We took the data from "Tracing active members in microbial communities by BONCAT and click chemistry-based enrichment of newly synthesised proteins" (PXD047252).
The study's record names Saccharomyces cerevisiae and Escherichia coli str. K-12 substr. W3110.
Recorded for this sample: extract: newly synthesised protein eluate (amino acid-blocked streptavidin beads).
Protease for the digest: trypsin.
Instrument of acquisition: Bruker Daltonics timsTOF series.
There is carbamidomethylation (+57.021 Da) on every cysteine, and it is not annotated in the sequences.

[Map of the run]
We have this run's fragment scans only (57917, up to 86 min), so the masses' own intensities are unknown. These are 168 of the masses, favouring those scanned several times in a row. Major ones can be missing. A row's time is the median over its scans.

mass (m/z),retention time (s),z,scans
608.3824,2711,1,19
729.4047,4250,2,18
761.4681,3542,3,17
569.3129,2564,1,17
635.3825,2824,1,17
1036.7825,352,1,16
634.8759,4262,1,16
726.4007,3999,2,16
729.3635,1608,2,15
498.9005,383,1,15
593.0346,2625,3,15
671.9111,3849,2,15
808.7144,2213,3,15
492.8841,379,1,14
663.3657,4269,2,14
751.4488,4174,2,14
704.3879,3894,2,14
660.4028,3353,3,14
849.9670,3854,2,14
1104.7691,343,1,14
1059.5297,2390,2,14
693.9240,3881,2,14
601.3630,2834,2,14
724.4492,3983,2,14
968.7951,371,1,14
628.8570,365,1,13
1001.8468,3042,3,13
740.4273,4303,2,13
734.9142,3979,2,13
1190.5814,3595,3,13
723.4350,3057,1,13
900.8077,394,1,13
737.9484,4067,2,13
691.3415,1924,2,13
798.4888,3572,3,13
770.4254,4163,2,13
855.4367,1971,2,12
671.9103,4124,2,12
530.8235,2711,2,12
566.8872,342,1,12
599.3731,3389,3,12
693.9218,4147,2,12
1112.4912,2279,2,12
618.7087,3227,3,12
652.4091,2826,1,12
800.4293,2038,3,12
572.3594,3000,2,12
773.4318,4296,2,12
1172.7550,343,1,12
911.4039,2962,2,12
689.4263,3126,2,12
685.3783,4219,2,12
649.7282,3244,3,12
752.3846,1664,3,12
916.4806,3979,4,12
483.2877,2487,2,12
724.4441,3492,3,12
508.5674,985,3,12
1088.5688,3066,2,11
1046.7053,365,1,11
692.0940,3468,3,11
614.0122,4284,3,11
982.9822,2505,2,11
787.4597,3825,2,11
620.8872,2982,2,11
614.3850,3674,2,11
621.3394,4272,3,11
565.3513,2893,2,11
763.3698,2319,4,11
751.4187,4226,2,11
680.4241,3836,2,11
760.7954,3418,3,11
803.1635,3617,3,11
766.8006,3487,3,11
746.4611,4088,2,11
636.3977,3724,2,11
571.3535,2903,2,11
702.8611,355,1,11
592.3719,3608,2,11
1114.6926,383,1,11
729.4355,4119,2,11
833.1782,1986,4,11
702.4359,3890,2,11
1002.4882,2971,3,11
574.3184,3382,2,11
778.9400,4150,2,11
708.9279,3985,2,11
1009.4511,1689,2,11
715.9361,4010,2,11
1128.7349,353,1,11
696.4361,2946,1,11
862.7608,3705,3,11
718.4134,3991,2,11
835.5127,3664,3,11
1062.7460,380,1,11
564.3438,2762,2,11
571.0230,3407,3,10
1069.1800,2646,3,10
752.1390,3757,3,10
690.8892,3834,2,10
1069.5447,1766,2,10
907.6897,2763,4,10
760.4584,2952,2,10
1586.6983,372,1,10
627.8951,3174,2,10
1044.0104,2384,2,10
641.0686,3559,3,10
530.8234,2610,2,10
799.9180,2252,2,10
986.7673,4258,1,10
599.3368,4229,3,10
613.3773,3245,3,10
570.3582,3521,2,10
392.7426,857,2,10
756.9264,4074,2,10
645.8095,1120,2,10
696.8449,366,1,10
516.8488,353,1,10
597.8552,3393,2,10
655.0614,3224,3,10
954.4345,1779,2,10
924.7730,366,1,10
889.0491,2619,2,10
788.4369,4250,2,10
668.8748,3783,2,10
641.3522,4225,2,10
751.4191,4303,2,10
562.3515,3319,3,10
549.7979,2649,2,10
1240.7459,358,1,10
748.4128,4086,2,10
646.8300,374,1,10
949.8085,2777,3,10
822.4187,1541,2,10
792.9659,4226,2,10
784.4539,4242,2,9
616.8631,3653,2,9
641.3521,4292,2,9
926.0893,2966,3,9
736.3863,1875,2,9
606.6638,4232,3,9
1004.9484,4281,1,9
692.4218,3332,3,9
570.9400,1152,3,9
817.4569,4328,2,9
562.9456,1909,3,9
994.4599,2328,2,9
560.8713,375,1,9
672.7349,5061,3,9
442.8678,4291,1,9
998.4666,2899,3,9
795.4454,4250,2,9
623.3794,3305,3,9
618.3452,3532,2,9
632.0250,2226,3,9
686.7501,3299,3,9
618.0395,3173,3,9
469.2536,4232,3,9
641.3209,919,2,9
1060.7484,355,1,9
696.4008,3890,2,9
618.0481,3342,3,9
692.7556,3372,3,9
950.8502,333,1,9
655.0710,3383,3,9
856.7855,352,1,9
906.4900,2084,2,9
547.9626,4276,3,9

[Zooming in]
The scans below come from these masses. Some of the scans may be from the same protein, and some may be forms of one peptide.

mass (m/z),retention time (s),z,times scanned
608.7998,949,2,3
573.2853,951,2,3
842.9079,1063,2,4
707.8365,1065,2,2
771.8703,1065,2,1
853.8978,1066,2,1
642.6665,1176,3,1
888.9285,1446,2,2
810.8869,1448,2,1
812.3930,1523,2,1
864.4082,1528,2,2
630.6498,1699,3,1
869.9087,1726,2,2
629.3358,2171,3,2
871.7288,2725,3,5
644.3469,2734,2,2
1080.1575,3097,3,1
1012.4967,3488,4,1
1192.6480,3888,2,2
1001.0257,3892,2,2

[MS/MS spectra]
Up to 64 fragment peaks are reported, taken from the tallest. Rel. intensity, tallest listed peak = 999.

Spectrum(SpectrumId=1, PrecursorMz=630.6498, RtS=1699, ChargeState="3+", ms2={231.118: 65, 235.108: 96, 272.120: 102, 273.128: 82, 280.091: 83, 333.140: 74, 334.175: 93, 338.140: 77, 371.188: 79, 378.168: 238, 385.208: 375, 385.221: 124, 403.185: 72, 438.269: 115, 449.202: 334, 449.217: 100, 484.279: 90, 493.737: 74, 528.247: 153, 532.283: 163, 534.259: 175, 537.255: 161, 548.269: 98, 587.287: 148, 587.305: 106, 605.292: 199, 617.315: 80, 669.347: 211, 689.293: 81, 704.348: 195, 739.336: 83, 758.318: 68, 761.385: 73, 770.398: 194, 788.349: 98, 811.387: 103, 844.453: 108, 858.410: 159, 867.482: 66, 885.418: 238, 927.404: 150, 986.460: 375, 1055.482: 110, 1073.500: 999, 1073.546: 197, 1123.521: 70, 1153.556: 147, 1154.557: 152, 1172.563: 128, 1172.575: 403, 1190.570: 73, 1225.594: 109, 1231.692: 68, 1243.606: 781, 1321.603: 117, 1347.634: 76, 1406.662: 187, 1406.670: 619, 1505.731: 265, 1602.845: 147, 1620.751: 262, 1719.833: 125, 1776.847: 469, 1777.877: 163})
Interpreted peaks: [(385.221, "y(3)"), (532.283, "y(4)"), (669.347, "y(5)"), (770.398, "y(6)"), (885.418, "y(7)"), (986.460, "y(8)"), (493.737, "y(8)(2+)"), (1073.500, "y(9)"), (537.255, "y(9)(2+)"), (1172.575, "y(10)"), (1243.606, "y(11)"), (1406.670, "y(12)"), (1620.751, "y(14)"), (1719.833, "y(15)"), (1776.847, "y(16)"), (385.208, "b(4)"), (484.279, "b(5)"), (1505.731, "b(14)"), (1055.482, "y(9)-18"), (528.247, "y(9)-18(2+)"), (1154.557, "y(10)-18"), (1225.594, "y(11)-18"), (235.108, "internal YA"), (334.175, "internal VYA"), (378.168, "internal DVY"), (403.185, "internal VSTD"), (449.202, "internal DVYA")]
Call: LGVDVYAVSTDTHFTHK
Estimated probability: 0.99
Alternatives: none
Protein: Alkyl hydroperoxide reductase C (ahpC, P0AE10)

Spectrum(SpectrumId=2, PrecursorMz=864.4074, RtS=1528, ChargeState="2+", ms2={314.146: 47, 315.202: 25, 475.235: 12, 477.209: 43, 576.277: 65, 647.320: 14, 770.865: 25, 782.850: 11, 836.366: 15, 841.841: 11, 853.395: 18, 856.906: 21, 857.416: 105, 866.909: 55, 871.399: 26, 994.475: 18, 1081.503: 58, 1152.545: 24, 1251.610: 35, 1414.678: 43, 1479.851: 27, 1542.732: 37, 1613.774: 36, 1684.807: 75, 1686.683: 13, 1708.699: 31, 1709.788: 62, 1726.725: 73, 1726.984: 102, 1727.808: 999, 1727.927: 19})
Interpreted peaks: [(315.202, "y(3)"), (475.235, "y(4)"), (857.416, "y(8)"), (994.475, "y(9)"), (1081.503, "y(10)"), (1152.545, "y(11)"), (1251.610, "y(12)"), (1414.678, "y(13)"), (1542.732, "y(14)"), (1613.774, "y(15)"), (314.146, "b(3)"), (477.209, "b(4)"), (576.277, "b(5)"), (647.320, "b(6)"), (871.399, "b(8)"), (853.395, "b(8)-18"), (782.850, "b(15)-17(2+)"), (1727.808, "parent")]
Call: [Carbamyl]-AAQYVASHPGEVCPAK
Estimated probability: 0.90
Alternatives: none
Protein: Alkyl hydroperoxide reductase C (ahpC, P0AE10)

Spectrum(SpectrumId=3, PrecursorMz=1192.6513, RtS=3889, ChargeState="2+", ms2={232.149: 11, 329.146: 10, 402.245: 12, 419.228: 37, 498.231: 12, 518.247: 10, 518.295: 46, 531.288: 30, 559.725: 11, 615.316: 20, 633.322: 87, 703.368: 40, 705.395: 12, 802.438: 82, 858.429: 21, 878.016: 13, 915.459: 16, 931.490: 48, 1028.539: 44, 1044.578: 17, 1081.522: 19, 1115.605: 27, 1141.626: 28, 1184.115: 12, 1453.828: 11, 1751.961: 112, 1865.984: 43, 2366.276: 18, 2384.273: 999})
Interpreted peaks: [(402.245, "y(4)"), (531.288, "y(5)"), (703.368, "y(7)"), (802.438, "y(8)"), (931.490, "y(9)"), (1044.578, "y(10)"), (1115.605, "y(11)"), (1751.961, "y(17)"), (419.228, "b(4)"), (518.295, "b(5)"), (633.322, "b(6)"), (858.429, "b(8)"), (915.459, "b(9)"), (1028.539, "b(10)"), (1141.626, "b(11)"), (615.316, "b(6)-18"), (1184.115, "parent-17(2+)"), (2384.273, "parent")]
Call: ATFVVDPQGIIQAIEVTAEGIGR
Estimated probability: 0.90
Alternatives: none
Protein: Alkyl hydroperoxide reductase C (ahpC, P0AE10)

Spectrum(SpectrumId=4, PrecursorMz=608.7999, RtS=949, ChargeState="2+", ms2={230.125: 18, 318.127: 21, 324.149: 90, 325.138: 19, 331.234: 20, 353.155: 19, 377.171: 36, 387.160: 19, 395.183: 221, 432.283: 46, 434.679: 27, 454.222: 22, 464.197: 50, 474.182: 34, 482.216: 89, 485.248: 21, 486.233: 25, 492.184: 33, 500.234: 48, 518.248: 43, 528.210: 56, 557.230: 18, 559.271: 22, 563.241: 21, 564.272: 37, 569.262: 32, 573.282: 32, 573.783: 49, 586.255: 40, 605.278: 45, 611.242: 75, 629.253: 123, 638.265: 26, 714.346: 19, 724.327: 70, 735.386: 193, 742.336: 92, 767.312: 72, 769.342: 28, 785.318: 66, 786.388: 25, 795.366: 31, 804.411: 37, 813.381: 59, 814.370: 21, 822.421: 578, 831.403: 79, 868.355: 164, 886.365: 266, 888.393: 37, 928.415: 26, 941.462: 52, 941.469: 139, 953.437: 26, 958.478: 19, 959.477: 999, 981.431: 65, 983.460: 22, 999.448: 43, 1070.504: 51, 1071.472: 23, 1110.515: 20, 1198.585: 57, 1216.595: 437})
Interpreted peaks: [(331.234, "y(3)"), (432.283, "y(4)"), (735.386, "y(7)"), (822.421, "y(8)"), (959.477, "y(9)"), (573.282, "y(10)(2+)"), (395.183, "b(3)"), (482.216, "b(4)"), (785.318, "b(7)"), (886.365, "b(8)"), (999.448, "b(9)"), (500.234, "b(9)(2+)"), (1070.504, "b(10)"), (804.411, "y(8)-18"), (941.469, "y(9)-18"), (564.272, "y(10)-18(2+)"), (377.171, "b(3)-18"), (464.197, "b(4)-18"), (638.265, "b(6)-18"), (767.312, "b(7)-18"), (868.355, "b(8)-18"), (434.679, "b(8)-18(2+)"), (981.431, "b(9)-18"), (230.125, "a(2)"), (454.222, "a(4)"), (1216.595, "parent"), (318.127, "internal SET"), (324.149, "internal WH")]
Call: AWHSSSETIAK
Estimated probability: 0.99
Alternatives: none
Protein: Alkyl hydroperoxide reductase C (ahpC, P0AE10)

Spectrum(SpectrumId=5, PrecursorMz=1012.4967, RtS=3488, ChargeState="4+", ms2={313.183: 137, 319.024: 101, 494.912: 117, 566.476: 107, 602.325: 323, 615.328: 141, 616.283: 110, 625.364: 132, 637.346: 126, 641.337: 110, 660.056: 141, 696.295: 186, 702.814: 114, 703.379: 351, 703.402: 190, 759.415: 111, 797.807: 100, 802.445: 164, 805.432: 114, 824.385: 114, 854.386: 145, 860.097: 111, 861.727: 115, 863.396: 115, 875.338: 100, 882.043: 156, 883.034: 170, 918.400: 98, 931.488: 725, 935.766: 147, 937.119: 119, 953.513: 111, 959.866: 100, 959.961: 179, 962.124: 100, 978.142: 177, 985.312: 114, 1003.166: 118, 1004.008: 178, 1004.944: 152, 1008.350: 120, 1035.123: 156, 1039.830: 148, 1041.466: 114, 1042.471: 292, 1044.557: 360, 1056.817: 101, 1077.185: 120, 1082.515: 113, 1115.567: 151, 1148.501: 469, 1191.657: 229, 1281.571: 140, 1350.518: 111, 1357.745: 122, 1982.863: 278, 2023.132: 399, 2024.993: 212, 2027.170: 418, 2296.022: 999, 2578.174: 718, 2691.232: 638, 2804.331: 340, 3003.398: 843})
Relative to scan 3, the neutral mass is about 1662.67 Da heavier. Shared peaks include that scan's y(7), y(8), y(9) and y(10). Moved by the same mass: scan 3's b(6) to 2296.022 (b(20) here), b(9) to 2578.174 (b(23) here), b(10) to 2691.232 (b(24) here), b(11) to 2804.331 (b(25) here).
Interpreted peaks: [(602.325, "y(6)"), (703.379, "y(7)"), (802.445, "y(8)"), (931.488, "y(9)"), (1044.557, "y(10)"), (918.400, "b(16)(2+)"), (1982.863, "b(17)"), (1041.466, "b(18)(2+)"), (2296.022, "b(20)"), (1148.501, "b(20)(2+)"), (2578.174, "b(23)"), (2691.232, "b(24)"), (2804.331, "b(25)"), (978.142, "b(26)(3+)"), (3003.398, "b(27)"), (1082.515, "b(29)(3+)"), (1115.567, "b(30)(3+)")]
Call: NFDNMREDEGLADRATFVVDPQGIIQAIEVTAEGIGR
Estimated probability: 0.90
Alternatives: none
Protein: Alkyl hydroperoxide reductase C (ahpC, P0AE10)

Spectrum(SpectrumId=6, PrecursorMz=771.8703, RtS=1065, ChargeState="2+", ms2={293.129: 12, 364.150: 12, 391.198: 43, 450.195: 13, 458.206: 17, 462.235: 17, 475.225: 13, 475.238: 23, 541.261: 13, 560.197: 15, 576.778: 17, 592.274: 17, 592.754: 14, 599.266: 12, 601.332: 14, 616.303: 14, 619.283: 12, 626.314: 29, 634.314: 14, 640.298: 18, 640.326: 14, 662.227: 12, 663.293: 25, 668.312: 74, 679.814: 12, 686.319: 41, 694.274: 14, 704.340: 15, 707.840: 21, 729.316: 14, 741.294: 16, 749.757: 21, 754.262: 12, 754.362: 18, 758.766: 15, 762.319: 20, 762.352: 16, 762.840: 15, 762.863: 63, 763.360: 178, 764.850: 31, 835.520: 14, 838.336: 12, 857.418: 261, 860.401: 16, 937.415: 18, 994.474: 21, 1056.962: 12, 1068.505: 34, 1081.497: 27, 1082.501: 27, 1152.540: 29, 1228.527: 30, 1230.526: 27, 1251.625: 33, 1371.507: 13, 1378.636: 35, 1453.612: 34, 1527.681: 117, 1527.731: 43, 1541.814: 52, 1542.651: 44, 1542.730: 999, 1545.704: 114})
Against scan 2, this peptide measures about 185.07 Da lighter. Shared peaks include that scan's y(4), y(8), y(9), y(10), y(11) and y(12). Shifted by that mass: scan 2's b(5) to 391.198 (b(3) here), b(6) to 462.235 (b(4) here), b(8) to 686.319 (b(6) here).
Interpreted peaks: [(475.238, "y(4)"), (857.418, "y(8)"), (994.474, "y(9)"), (1081.497, "y(10)"), (541.261, "y(10)(2+)"), (1152.540, "y(11)"), (576.778, "y(11)(2+)"), (1251.625, "y(12)"), (626.314, "y(12)(2+)"), (707.840, "y(13)(2+)"), (391.198, "b(3)"), (462.235, "b(4)"), (686.319, "b(6)"), (1068.505, "b(10)"), (1228.527, "b(11)"), (663.293, "b(12)(2+)"), (458.206, "y(4)-17"), (668.312, "b(6)-18"), (1378.636, "b(13)-18"), (762.863, "parent-18(2+)"), (763.360, "parent-17(2+)"), (1542.730, "parent"), (1082.501, "y(10) M+1")]
Call: QYVASHPGEVCPAK
Estimated probability: 0.99
Alternatives: none
Protein: Alkyl hydroperoxide reductase C (ahpC, P0AE10)

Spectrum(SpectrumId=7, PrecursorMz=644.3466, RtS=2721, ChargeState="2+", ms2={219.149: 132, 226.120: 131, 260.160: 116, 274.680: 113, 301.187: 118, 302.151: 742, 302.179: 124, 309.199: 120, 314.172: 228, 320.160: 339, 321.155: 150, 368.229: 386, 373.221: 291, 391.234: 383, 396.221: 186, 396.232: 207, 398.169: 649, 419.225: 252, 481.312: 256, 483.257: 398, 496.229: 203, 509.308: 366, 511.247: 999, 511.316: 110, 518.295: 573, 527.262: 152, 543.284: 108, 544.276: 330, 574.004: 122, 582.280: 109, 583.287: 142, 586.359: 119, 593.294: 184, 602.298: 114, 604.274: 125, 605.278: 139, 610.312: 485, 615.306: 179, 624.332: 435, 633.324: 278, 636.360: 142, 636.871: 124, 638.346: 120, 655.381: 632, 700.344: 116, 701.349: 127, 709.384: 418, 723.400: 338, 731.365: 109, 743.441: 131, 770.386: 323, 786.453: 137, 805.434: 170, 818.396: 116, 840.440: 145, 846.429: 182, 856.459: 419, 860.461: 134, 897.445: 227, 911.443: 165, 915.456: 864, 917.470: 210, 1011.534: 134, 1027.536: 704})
Relative to scan 3, the neutral mass is about 1096.61 Da lighter. Shared peaks include scan 3's b(4), b(5), b(6) and b(9).
Interpreted peaks: [(260.160, "y(2)"), (655.381, "y(6)"), (320.160, "b(3)"), (419.225, "b(4)"), (518.295, "b(5)"), (633.324, "b(6)"), (915.456, "b(9)"), (638.346, "y(6)-17"), (302.151, "b(3)-18"), (897.445, "b(9)-18"), (391.234, "a(4)"), (314.172, "internal VVD"), (396.221, "internal PQGI"), (398.169, "internal DPQG"), (509.308, "internal PQGII")]
Call: ATFVVDPQGIIQ
Estimated probability: 0.99
Alternatives: none
Protein: Alkyl hydroperoxide reductase C (ahpC, P0AE10)

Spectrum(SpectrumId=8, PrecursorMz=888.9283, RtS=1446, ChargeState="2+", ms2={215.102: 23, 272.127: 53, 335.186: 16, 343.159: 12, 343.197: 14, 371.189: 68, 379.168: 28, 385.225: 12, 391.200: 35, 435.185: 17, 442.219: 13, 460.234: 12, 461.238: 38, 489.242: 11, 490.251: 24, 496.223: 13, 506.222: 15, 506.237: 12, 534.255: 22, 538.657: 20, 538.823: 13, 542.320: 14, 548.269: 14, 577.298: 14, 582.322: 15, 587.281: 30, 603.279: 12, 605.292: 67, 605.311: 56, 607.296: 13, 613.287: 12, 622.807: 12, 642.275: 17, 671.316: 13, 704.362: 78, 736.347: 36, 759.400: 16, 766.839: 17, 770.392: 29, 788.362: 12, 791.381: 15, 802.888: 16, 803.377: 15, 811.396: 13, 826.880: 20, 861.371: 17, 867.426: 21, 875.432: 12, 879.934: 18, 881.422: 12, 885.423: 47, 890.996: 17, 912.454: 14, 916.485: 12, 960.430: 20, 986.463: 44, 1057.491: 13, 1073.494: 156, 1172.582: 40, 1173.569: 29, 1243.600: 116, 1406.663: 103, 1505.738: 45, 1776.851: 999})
Compared with scan 1, this peptide measures about 113.09 Da lighter. The peaks in common include that scan's y(3), y(6), y(7), y(8), y(9), y(10), y(11) and y(12). Moved by the same mass: that scan's b(4) to 272.127 (b(3) here), b(5) to 371.189 (b(4) here).
Interpreted peaks: [(385.225, "y(3)"), (770.392, "y(6)"), (885.423, "y(7)"), (986.463, "y(8)"), (1073.494, "y(9)"), (1172.582, "y(10)"), (1243.600, "y(11)"), (1406.663, "y(12)"), (1505.738, "y(13)"), (272.127, "b(3)"), (371.189, "b(4)"), (534.255, "b(5)"), (605.292, "b(6)"), (704.362, "b(7)"), (791.381, "b(8)"), (867.426, "y(7)-18"), (587.281, "b(6)-18"), (343.197, "a(4)"), (577.298, "a(6)"), (879.934, "parent-18(2+)"), (1776.851, "parent")]
Call: GVDVYAVSTDTHFTHK
Estimated probability: 0.99
Alternatives: none
Protein: Alkyl hydroperoxide reductase C (ahpC, P0AE10)

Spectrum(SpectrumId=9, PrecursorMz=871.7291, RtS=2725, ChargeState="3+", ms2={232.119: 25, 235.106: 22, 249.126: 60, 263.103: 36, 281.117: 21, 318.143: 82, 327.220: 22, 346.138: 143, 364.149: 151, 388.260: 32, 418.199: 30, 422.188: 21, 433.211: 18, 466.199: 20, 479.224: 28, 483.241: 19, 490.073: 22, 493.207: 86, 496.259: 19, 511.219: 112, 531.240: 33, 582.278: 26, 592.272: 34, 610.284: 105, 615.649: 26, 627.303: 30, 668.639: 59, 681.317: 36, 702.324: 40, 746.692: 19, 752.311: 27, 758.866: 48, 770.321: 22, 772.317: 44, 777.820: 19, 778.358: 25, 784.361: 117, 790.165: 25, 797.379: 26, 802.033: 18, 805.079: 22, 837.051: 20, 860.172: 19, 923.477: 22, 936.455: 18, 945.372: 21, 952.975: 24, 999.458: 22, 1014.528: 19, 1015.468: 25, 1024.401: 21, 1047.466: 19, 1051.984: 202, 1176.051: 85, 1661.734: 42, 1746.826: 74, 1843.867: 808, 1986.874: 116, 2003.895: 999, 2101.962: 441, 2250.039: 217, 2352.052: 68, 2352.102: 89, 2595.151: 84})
Interpreted peaks: [(388.260, "y(3)"), (531.240, "y(8)(2+)"), (702.324, "y(12)(2+)"), (758.866, "y(13)(2+)"), (1746.826, "y(15)"), (1843.867, "y(16)"), (2003.895, "y(17)"), (1051.984, "y(18)(2+)"), (2250.039, "y(19)"), (1176.051, "y(20)(2+)"), (784.361, "y(20)(3+)"), (263.103, "b(2)"), (364.149, "b(3)"), (511.219, "b(4)"), (610.284, "b(5)"), (770.321, "b(6)"), (1986.874, "y(17)-17"), (346.138, "b(3)-18"), (493.207, "b(4)-18"), (592.272, "b(5)-18"), (752.311, "b(6)-18"), (235.106, "a(2)")]
Call: DFTFVCPTELGDVADHYEELQK
Estimated probability: 0.90
Alternatives: none
Protein: Alkyl hydroperoxide reductase C (ahpC, P0AE10)

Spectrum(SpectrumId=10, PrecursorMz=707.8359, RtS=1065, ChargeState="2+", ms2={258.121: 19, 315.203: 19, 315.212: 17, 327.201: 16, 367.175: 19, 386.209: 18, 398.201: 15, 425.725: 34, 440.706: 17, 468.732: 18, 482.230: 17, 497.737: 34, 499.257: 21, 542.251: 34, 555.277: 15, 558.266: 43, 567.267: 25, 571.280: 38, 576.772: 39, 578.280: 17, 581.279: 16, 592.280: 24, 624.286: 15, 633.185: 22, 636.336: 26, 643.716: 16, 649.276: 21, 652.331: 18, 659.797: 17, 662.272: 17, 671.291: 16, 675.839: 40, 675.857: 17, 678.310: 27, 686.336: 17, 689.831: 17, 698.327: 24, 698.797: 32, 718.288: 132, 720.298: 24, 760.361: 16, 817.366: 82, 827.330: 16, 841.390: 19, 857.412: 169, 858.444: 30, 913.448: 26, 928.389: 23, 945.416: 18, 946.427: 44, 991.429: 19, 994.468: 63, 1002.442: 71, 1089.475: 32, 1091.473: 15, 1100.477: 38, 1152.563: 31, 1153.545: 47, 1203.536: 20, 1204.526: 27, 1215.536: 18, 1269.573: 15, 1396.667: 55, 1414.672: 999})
Relative to scan 6, the neutral mass is about 128.07 Da lighter. Recurring here: scan 6's y(8), y(9), y(11) and y(11)(2+). Moved by the same mass: that scan's b(11) to 1100.477 (b(10) here).
Interpreted peaks: [(315.203, "y(3)"), (760.361, "y(7)"), (857.412, "y(8)"), (994.468, "y(9)"), (497.737, "y(9)(2+)"), (1152.563, "y(11)"), (576.772, "y(11)(2+)"), (558.266, "b(5)"), (841.390, "b(8)"), (1100.477, "b(10)"), (1414.672, "parent")]
Call: YVASHPGEVCPAK
Estimated probability: 0.98
Alternatives: none
Protein: Alkyl hydroperoxide reductase C (ahpC, P0AE10)

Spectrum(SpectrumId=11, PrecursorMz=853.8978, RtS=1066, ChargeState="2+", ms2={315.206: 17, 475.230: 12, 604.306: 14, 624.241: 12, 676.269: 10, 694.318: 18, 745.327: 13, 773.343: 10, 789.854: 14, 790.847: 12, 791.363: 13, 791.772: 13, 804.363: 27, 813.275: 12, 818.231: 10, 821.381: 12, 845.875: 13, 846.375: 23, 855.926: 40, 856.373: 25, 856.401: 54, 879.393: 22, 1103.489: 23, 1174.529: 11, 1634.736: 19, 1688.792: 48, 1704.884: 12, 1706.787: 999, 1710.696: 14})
Interpreted peaks: [(315.206, "y(3)"), (475.230, "y(4)"), (879.393, "y(8)"), (1103.489, "y(10)"), (1174.529, "y(11)"), (604.306, "b(6)"), (745.327, "b(14)(2+)"), (1706.787, "parent")]
Call: AAQYVASHPGEVCPAK with a sodium ion in place of a proton (+21.982 Da) (unlocalised)
Estimated probability: 0.40
Alternatives: another sequence or form [0.60]
Protein: Alkyl hydroperoxide reductase C (ahpC, P0AE10), if the peptide is right

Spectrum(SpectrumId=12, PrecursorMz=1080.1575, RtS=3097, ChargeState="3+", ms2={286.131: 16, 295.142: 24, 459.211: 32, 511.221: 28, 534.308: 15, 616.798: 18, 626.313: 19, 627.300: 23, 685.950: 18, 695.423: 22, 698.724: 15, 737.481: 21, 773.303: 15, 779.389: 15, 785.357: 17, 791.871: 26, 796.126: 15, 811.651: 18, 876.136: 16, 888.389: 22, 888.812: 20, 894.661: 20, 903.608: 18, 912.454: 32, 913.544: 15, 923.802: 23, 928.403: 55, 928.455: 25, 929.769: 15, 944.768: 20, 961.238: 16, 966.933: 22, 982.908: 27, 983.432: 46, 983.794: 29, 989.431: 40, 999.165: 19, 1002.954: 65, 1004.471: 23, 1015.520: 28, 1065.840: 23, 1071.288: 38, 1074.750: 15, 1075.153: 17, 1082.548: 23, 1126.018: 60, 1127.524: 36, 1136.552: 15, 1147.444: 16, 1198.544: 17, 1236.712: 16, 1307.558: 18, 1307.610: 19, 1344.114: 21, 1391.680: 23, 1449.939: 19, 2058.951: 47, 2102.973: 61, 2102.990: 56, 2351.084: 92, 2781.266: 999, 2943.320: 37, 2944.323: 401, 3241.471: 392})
Interpreted peaks: [(2102.973, "y(18)"), (2351.084, "y(20)"), (2781.266, "y(24)"), (2944.323, "y(25)"), (295.142, "b(2)"), (888.389, "b(7)"), (989.431, "b(8)"), (928.455, "y(7)-18"), (511.221, "internal DFTF")]
Call: FFYPADFTFVCPTELGDVADHYEELQK
Estimated probability: 0.40
Alternatives: another sequence or form [0.60]
Protein: Alkyl hydroperoxide reductase C (ahpC, P0AE10), if the peptide is right

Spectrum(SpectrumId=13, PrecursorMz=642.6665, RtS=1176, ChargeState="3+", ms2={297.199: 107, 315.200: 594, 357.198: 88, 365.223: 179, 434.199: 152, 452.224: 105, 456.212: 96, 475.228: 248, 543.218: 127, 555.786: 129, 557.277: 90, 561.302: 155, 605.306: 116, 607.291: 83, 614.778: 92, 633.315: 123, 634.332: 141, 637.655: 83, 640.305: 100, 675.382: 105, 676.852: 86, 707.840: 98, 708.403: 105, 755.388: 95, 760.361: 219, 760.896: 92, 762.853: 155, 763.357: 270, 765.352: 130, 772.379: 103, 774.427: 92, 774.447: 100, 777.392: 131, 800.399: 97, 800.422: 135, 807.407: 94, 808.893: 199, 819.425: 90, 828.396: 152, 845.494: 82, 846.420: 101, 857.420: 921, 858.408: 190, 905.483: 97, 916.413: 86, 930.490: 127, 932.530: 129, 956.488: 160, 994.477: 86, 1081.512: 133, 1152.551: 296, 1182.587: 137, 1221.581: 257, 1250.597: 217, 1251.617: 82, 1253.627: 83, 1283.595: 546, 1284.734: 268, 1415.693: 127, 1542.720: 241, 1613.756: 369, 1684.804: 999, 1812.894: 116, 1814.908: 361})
Against scan 6, the neutral mass is about 383.25 Da heavier. Recurring here: that scan's y(4), y(8), y(9), y(10), y(11), y(12) and y(13)(2+). Shifted by that mass: scan 6's b(3) to 774.447 (b(7) here), b(4) to 845.494 (b(8) here).
Interpreted peaks: [(315.200, "y(3)"), (475.228, "y(4)"), (760.361, "y(7)"), (857.420, "y(8)"), (994.477, "y(9)"), (1081.512, "y(10)"), (1152.551, "y(11)"), (1251.617, "y(12)"), (707.840, "y(13)(2+)"), (1542.720, "y(14)"), (1613.756, "y(15)"), (1684.804, "y(16)"), (1812.894, "y(17)"), (675.382, "b(6)"), (774.447, "b(7)"), (845.494, "b(8)"), (932.530, "b(9)"), (676.852, "b(13)(2+)"), (557.277, "y(5)-17"), (762.853, "y(14)-18(2+)"), (763.357, "y(14)-17(2+)"), (846.420, "b(16)-17(2+)"), (434.199, "internal AAQY")]
Call: IKAAQYVASHPGEVCPAK
Estimated probability: 0.99
Alternatives: none
Protein: Alkyl hydroperoxide reductase C (ahpC, P0AE10)

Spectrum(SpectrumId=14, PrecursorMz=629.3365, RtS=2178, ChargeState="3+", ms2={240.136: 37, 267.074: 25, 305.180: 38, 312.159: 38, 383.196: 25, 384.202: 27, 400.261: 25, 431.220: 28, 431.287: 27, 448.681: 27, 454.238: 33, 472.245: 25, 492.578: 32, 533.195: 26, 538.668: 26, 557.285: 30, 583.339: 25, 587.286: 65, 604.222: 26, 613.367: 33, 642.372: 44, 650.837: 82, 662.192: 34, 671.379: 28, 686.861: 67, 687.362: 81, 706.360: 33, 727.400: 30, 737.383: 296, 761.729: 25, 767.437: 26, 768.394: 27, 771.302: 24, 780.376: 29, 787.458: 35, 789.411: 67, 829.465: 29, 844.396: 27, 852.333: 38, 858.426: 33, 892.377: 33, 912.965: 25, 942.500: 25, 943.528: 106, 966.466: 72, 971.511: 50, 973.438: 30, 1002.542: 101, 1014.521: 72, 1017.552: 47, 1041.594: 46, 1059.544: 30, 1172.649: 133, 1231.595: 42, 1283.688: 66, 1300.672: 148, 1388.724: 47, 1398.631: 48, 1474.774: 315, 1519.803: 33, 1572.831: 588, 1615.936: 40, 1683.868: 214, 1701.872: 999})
Interpreted peaks: [(789.411, "y(7)"), (1002.542, "y(9)"), (1172.649, "y(11)"), (686.861, "y(13)(2+)"), (737.383, "y(14)(2+)"), (1572.831, "y(15)"), (1701.872, "y(16)"), (1683.868, "y(16)-18"), (687.362, "y(13)(2+) M+1")]
Call: AIEVTAEGIGRDASDLLR
Estimated probability: 0.65
Alternatives: another sequence or form [0.35]
Protein: Alkyl hydroperoxide reductase C (ahpC, P0AE10), if the peptide is right

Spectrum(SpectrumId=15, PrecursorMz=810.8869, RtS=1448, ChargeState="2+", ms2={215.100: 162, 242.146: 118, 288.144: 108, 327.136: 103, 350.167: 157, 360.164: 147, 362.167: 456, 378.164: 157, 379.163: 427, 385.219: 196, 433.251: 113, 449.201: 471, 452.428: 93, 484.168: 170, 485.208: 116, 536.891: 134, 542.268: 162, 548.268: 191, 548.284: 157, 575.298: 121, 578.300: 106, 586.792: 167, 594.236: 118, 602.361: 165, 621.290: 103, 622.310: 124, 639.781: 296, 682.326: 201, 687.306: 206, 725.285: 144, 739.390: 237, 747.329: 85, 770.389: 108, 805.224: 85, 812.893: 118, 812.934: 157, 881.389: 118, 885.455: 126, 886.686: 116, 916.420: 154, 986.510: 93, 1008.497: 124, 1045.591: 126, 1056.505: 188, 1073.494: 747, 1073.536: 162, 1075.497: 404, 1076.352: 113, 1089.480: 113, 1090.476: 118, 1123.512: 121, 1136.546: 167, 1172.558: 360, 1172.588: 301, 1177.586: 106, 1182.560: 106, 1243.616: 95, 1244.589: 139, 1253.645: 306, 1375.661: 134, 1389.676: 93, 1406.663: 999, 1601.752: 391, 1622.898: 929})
Against scan 8, the neutral mass is about 156.08 Da lighter. Recurring here: that scan's y(3), y(6), y(9), y(10), y(11) and y(12). Shifted by that mass: that scan's b(4) to 215.100 (b(2) here), b(5) to 378.164 (b(3) here), b(6) to 449.201 (b(4) here), b(7) to 548.268 (b(5) here).
Interpreted peaks: [(385.219, "y(3)"), (770.389, "y(6)"), (1073.494, "y(9)"), (1172.558, "y(10)"), (586.792, "y(10)(2+)"), (1243.616, "y(11)"), (622.310, "y(11)(2+)"), (1406.663, "y(12)"), (215.100, "b(2)"), (378.164, "b(3)"), (449.201, "b(4)"), (548.268, "b(5)"), (1089.480, "b(10)"), (350.167, "a(3)"), (1090.476, "b(10) M+1")]
Call: DVYAVSTDTHFTHK
Estimated probability: 0.99
Alternatives: none
Protein: Alkyl hydroperoxide reductase C (ahpC, P0AE10)

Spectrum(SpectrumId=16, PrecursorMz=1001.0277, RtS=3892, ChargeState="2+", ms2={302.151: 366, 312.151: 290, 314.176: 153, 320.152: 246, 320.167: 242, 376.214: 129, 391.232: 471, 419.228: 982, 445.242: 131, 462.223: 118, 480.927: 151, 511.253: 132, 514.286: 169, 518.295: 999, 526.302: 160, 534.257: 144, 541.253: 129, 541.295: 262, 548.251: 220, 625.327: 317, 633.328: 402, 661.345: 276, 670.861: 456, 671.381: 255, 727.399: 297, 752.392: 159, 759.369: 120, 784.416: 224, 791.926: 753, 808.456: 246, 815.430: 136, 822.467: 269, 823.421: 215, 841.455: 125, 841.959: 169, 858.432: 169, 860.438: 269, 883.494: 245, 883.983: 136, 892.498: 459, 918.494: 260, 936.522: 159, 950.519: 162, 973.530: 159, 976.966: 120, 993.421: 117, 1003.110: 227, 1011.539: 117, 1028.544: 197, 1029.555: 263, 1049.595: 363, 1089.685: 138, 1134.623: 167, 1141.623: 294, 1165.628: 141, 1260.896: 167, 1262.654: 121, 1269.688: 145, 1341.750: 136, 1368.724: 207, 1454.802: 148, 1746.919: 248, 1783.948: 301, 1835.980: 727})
Relative to scan 3, this peptide measures about 383.25 Da lighter. Recurring here: that scan's b(4), b(5), b(6), b(8), b(10) and b(11). Moved by the same mass: scan 3's y(9) to 548.251 (y(5) here), y(10) to 661.345 (y(6) here), y(17) to 1368.724 (y(13) here).
Interpreted peaks: [(548.251, "y(5)"), (661.345, "y(6)"), (860.438, "y(8)"), (973.530, "y(9)"), (1368.724, "y(13)"), (419.228, "b(4)"), (518.295, "b(5)"), (633.328, "b(6)"), (858.432, "b(8)"), (1028.544, "b(10)"), (1141.623, "b(11)"), (1269.688, "b(12)"), (302.151, "b(3)-18"), (1835.980, "b(18)-18"), (391.232, "a(4)")]
Call: ATFVVDPQGIIQAIEVTAE
Estimated probability: 0.99
Alternatives: none
Protein: Alkyl hydroperoxide reductase C (ahpC, P0AE10)

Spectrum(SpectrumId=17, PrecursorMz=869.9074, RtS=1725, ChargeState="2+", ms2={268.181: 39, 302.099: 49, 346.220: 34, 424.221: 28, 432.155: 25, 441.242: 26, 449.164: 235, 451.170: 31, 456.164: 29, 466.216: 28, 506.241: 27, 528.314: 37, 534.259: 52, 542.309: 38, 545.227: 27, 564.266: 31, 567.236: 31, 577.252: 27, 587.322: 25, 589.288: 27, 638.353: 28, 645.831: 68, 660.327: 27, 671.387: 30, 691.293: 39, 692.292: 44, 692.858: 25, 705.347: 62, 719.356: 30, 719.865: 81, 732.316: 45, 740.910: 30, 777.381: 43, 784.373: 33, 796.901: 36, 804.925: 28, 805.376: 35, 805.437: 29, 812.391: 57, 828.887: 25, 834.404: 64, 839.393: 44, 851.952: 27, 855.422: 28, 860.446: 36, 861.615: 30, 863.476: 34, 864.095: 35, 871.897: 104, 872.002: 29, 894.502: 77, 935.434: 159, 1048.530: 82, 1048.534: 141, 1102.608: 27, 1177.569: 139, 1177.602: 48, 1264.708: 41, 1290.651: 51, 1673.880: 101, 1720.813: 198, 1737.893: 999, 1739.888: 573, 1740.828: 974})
Interpreted peaks: [(577.252, "y(5)"), (705.347, "y(6)"), (834.404, "y(7)"), (935.434, "y(8)"), (1048.530, "y(9)"), (1177.569, "y(10)"), (589.288, "y(10)(2+)"), (1290.651, "y(11)"), (645.831, "y(11)(2+)"), (719.356, "y(12)(2+)"), (812.391, "y(14)(2+)"), (302.099, "b(3)"), (449.164, "b(4)"), (691.293, "b(6)"), (545.227, "b(5)-17")]
Call: N[Deamidated]GEFIEITEKDTEGR
Estimated probability: 0.95
Alternatives: none
Protein: Alkyl hydroperoxide reductase C (ahpC, P0AE10)

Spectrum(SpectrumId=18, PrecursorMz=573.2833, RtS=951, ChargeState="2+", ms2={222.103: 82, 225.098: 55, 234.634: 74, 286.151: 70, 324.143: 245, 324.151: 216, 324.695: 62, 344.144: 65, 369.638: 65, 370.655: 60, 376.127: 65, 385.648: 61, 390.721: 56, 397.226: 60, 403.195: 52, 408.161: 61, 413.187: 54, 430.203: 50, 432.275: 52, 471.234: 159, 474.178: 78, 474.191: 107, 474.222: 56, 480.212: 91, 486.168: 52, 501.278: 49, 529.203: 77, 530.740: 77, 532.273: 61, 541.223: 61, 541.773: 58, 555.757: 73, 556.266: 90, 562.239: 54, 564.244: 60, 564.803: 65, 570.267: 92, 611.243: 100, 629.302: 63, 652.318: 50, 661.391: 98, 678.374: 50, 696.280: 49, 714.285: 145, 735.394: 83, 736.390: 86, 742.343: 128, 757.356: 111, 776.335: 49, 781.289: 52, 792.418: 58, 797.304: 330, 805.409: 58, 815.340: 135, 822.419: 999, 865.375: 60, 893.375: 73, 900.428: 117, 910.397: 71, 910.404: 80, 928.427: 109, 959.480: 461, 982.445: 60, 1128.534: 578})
Compared with scan 4, the neutral mass is about 71.03 Da lighter. Shared peaks include that scan's y(4), y(7), y(8) and y(9). Moved by the same mass: scan 4's b(3) to 324.143 (b(2) here), b(7) to 714.285 (b(6) here), b(8) to 815.340 (b(7) here), b(9) to 928.427 (b(8) here).
Interpreted peaks: [(432.275, "y(4)"), (735.394, "y(7)"), (822.419, "y(8)"), (959.480, "y(9)"), (324.143, "b(2)"), (714.285, "b(6)"), (815.340, "b(7)"), (928.427, "b(8)"), (805.409, "y(8)-17"), (403.195, "y(8)-17(2+)"), (471.234, "y(9)-18(2+)"), (696.280, "b(6)-18"), (910.404, "b(8)-18")]
Call: WHSSSETIAK
Estimated probability: 0.99
Alternatives: none
Protein: Alkyl hydroperoxide reductase C (ahpC, P0AE10)

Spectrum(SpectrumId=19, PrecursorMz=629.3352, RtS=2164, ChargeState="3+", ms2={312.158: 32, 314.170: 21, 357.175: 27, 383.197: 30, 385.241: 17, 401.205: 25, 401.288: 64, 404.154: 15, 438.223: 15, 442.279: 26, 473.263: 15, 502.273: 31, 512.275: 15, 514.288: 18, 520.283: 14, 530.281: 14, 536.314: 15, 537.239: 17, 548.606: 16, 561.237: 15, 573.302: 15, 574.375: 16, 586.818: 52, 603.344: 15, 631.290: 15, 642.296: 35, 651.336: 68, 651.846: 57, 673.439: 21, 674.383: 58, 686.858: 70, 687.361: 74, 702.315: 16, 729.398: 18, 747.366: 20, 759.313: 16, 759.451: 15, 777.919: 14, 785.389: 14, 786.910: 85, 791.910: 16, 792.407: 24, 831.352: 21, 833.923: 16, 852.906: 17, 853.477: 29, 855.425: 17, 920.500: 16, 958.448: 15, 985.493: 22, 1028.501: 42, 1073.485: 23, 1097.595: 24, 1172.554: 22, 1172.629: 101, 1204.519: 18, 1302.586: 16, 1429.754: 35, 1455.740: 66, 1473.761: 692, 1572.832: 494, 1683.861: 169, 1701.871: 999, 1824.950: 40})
Interpreted peaks: [(401.288, "y(3)"), (603.344, "y(5)"), (674.383, "y(6)"), (473.263, "y(8)(2+)"), (1172.629, "y(11)"), (586.818, "y(11)(2+)"), (651.336, "y(12)(2+)"), (686.858, "y(13)(2+)"), (1473.761, "y(14)"), (1572.832, "y(15)"), (786.910, "y(15)(2+)"), (1701.871, "y(16)"), (314.170, "b(3)"), (514.288, "b(5)"), (1097.595, "b(11)"), (985.493, "y(9)-17"), (1455.740, "y(14)-18"), (777.919, "y(15)-18(2+)"), (1683.861, "y(16)-18"), (357.175, "internal EGIG"), (401.205, "internal EVTA"), (687.361, "y(13)(2+) M+1")]
Call: AIEVTAEGIGRDASDLLR
Estimated probability: 0.99
Alternatives: none
Protein: Alkyl hydroperoxide reductase C (ahpC, P0AE10)

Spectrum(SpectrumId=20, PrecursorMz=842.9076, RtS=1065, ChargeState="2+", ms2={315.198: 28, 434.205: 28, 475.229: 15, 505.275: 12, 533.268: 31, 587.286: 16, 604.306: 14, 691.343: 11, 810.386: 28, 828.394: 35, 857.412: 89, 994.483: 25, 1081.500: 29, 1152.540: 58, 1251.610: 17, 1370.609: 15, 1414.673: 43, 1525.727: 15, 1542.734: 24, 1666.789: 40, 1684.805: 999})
Against scan 2, the neutral mass is about 43.00 Da lighter. Recurring here: that scan's y(4), y(8), y(9), y(10), y(11), y(12), y(13) and y(14). Shifted by that mass: that scan's b(4) to 434.205, b(5) to 533.268, b(6) to 604.306, b(8) to 828.394.
Interpreted peaks: [(315.198, "y(3)"), (475.229, "y(4)"), (857.412, "y(8)"), (994.483, "y(9)"), (1081.500, "y(10)"), (1152.540, "y(11)"), (1251.610, "y(12)"), (1414.673, "y(13)"), (1542.734, "y(14)"), (434.205, "b(4)"), (533.268, "b(5)"), (604.306, "b(6)"), (691.343, "b(7)"), (828.394, "b(8)"), (1370.609, "b(13)"), (1525.727, "y(14)-17"), (587.286, "b(6)-17"), (810.386, "b(8)-18"), (505.275, "a(5)"), (1684.805, "parent")]
Call: AAQYVASHPGEVCPAK
Estimated probability: 0.99
Alternatives: none
Protein: Alkyl hydroperoxide reductase C (ahpC, P0AE10)

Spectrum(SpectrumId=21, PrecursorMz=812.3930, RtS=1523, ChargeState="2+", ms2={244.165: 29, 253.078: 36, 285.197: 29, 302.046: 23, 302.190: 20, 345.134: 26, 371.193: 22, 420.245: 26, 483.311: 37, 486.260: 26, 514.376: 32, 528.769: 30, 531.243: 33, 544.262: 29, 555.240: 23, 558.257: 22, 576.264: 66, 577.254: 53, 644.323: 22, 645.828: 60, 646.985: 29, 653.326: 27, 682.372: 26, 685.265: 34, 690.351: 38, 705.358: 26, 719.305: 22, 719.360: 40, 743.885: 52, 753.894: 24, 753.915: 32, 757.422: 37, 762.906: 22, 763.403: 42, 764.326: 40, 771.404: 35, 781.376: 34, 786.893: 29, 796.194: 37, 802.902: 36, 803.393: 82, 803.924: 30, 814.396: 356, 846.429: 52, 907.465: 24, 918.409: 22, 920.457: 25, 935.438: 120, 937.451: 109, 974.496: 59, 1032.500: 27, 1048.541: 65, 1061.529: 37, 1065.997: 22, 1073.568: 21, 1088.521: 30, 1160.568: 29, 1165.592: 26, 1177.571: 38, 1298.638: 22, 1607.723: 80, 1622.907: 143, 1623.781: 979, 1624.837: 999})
Against scan 17, this peptide measures about 115.03 Da lighter. Shared peaks include that scan's y(5), y(6), y(8), y(10), y(11)(2+) and y(12)(2+). Shifted by that mass: scan 17's b(6) to 576.264 (b(5) here).
Interpreted peaks: [(577.254, "y(5)"), (705.358, "y(6)"), (935.438, "y(8)"), (1177.571, "y(10)"), (645.828, "y(11)(2+)"), (719.360, "y(12)(2+)"), (576.264, "b(5)"), (918.409, "y(8)-17"), (558.257, "b(5)-18"), (803.393, "parent-18(2+)"), (1623.781, "parent")]
Call: GEFIEITEKDTEGR
Estimated probability: 0.90
Alternatives: none
Protein: Alkyl hydroperoxide reductase C (ahpC, P0AE10)

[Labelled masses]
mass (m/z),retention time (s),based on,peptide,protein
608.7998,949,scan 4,AWHSSSETIAK,ahpC
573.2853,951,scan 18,WHSSSETIAK,ahpC
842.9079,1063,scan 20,AAQYVASHPGEVCPAK,ahpC
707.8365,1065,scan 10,YVASHPGEVCPAK,ahpC
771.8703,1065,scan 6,QYVASHPGEVCPAK,ahpC
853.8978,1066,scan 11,"AAQYVASHPGEVCPAK, carrying a sodium ion in place of a proton (+21.982 Da) at an undetermined site (only a guess)","ahpC, if the peptide is right"
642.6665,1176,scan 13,IKAAQYVASHPGEVCPAK,ahpC
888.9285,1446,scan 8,GVDVYAVSTDTHFTHK,ahpC
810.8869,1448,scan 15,DVYAVSTDTHFTHK,ahpC
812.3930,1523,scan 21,GEFIEITEKDTEGR,ahpC
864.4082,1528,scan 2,[Carbamyl]-AAQYVASHPGEVCPAK,ahpC
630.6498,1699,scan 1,LGVDVYAVSTDTHFTHK,ahpC
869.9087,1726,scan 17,N[Deamidated]GEFIEITEKDTEGR,ahpC
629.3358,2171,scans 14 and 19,AIEVTAEGIGRDASDLLR,ahpC
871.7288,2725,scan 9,DFTFVCPTELGDVADHYEELQK,ahpC
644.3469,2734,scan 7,ATFVVDPQGIIQ,ahpC
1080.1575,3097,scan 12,FFYPADFTFVCPTELGDVADHYEELQK (only a guess),"ahpC, if the peptide is right"
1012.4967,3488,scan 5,NFDNMREDEGLADRATFVVDPQGIIQAIEVTAEGIGR,ahpC
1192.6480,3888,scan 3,ATFVVDPQGIIQAIEVTAEGIGR,ahpC
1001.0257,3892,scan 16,ATFVVDPQGIIQAIEVTAE,ahpC

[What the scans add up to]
- Scans 1, 2, 3, 4, 5, 6, 7, 8, 9, 10, 13, 15, 16, 17, 18, 19, 20 and 21: 17 peptides of Alkyl hydroperoxide reductase C (ahpC, P0AE10). These scans cover residues 18-32, 42-91, 107-150 and 152-169 of its 187 residues. Scans 11, 12 and 14 may belong here too.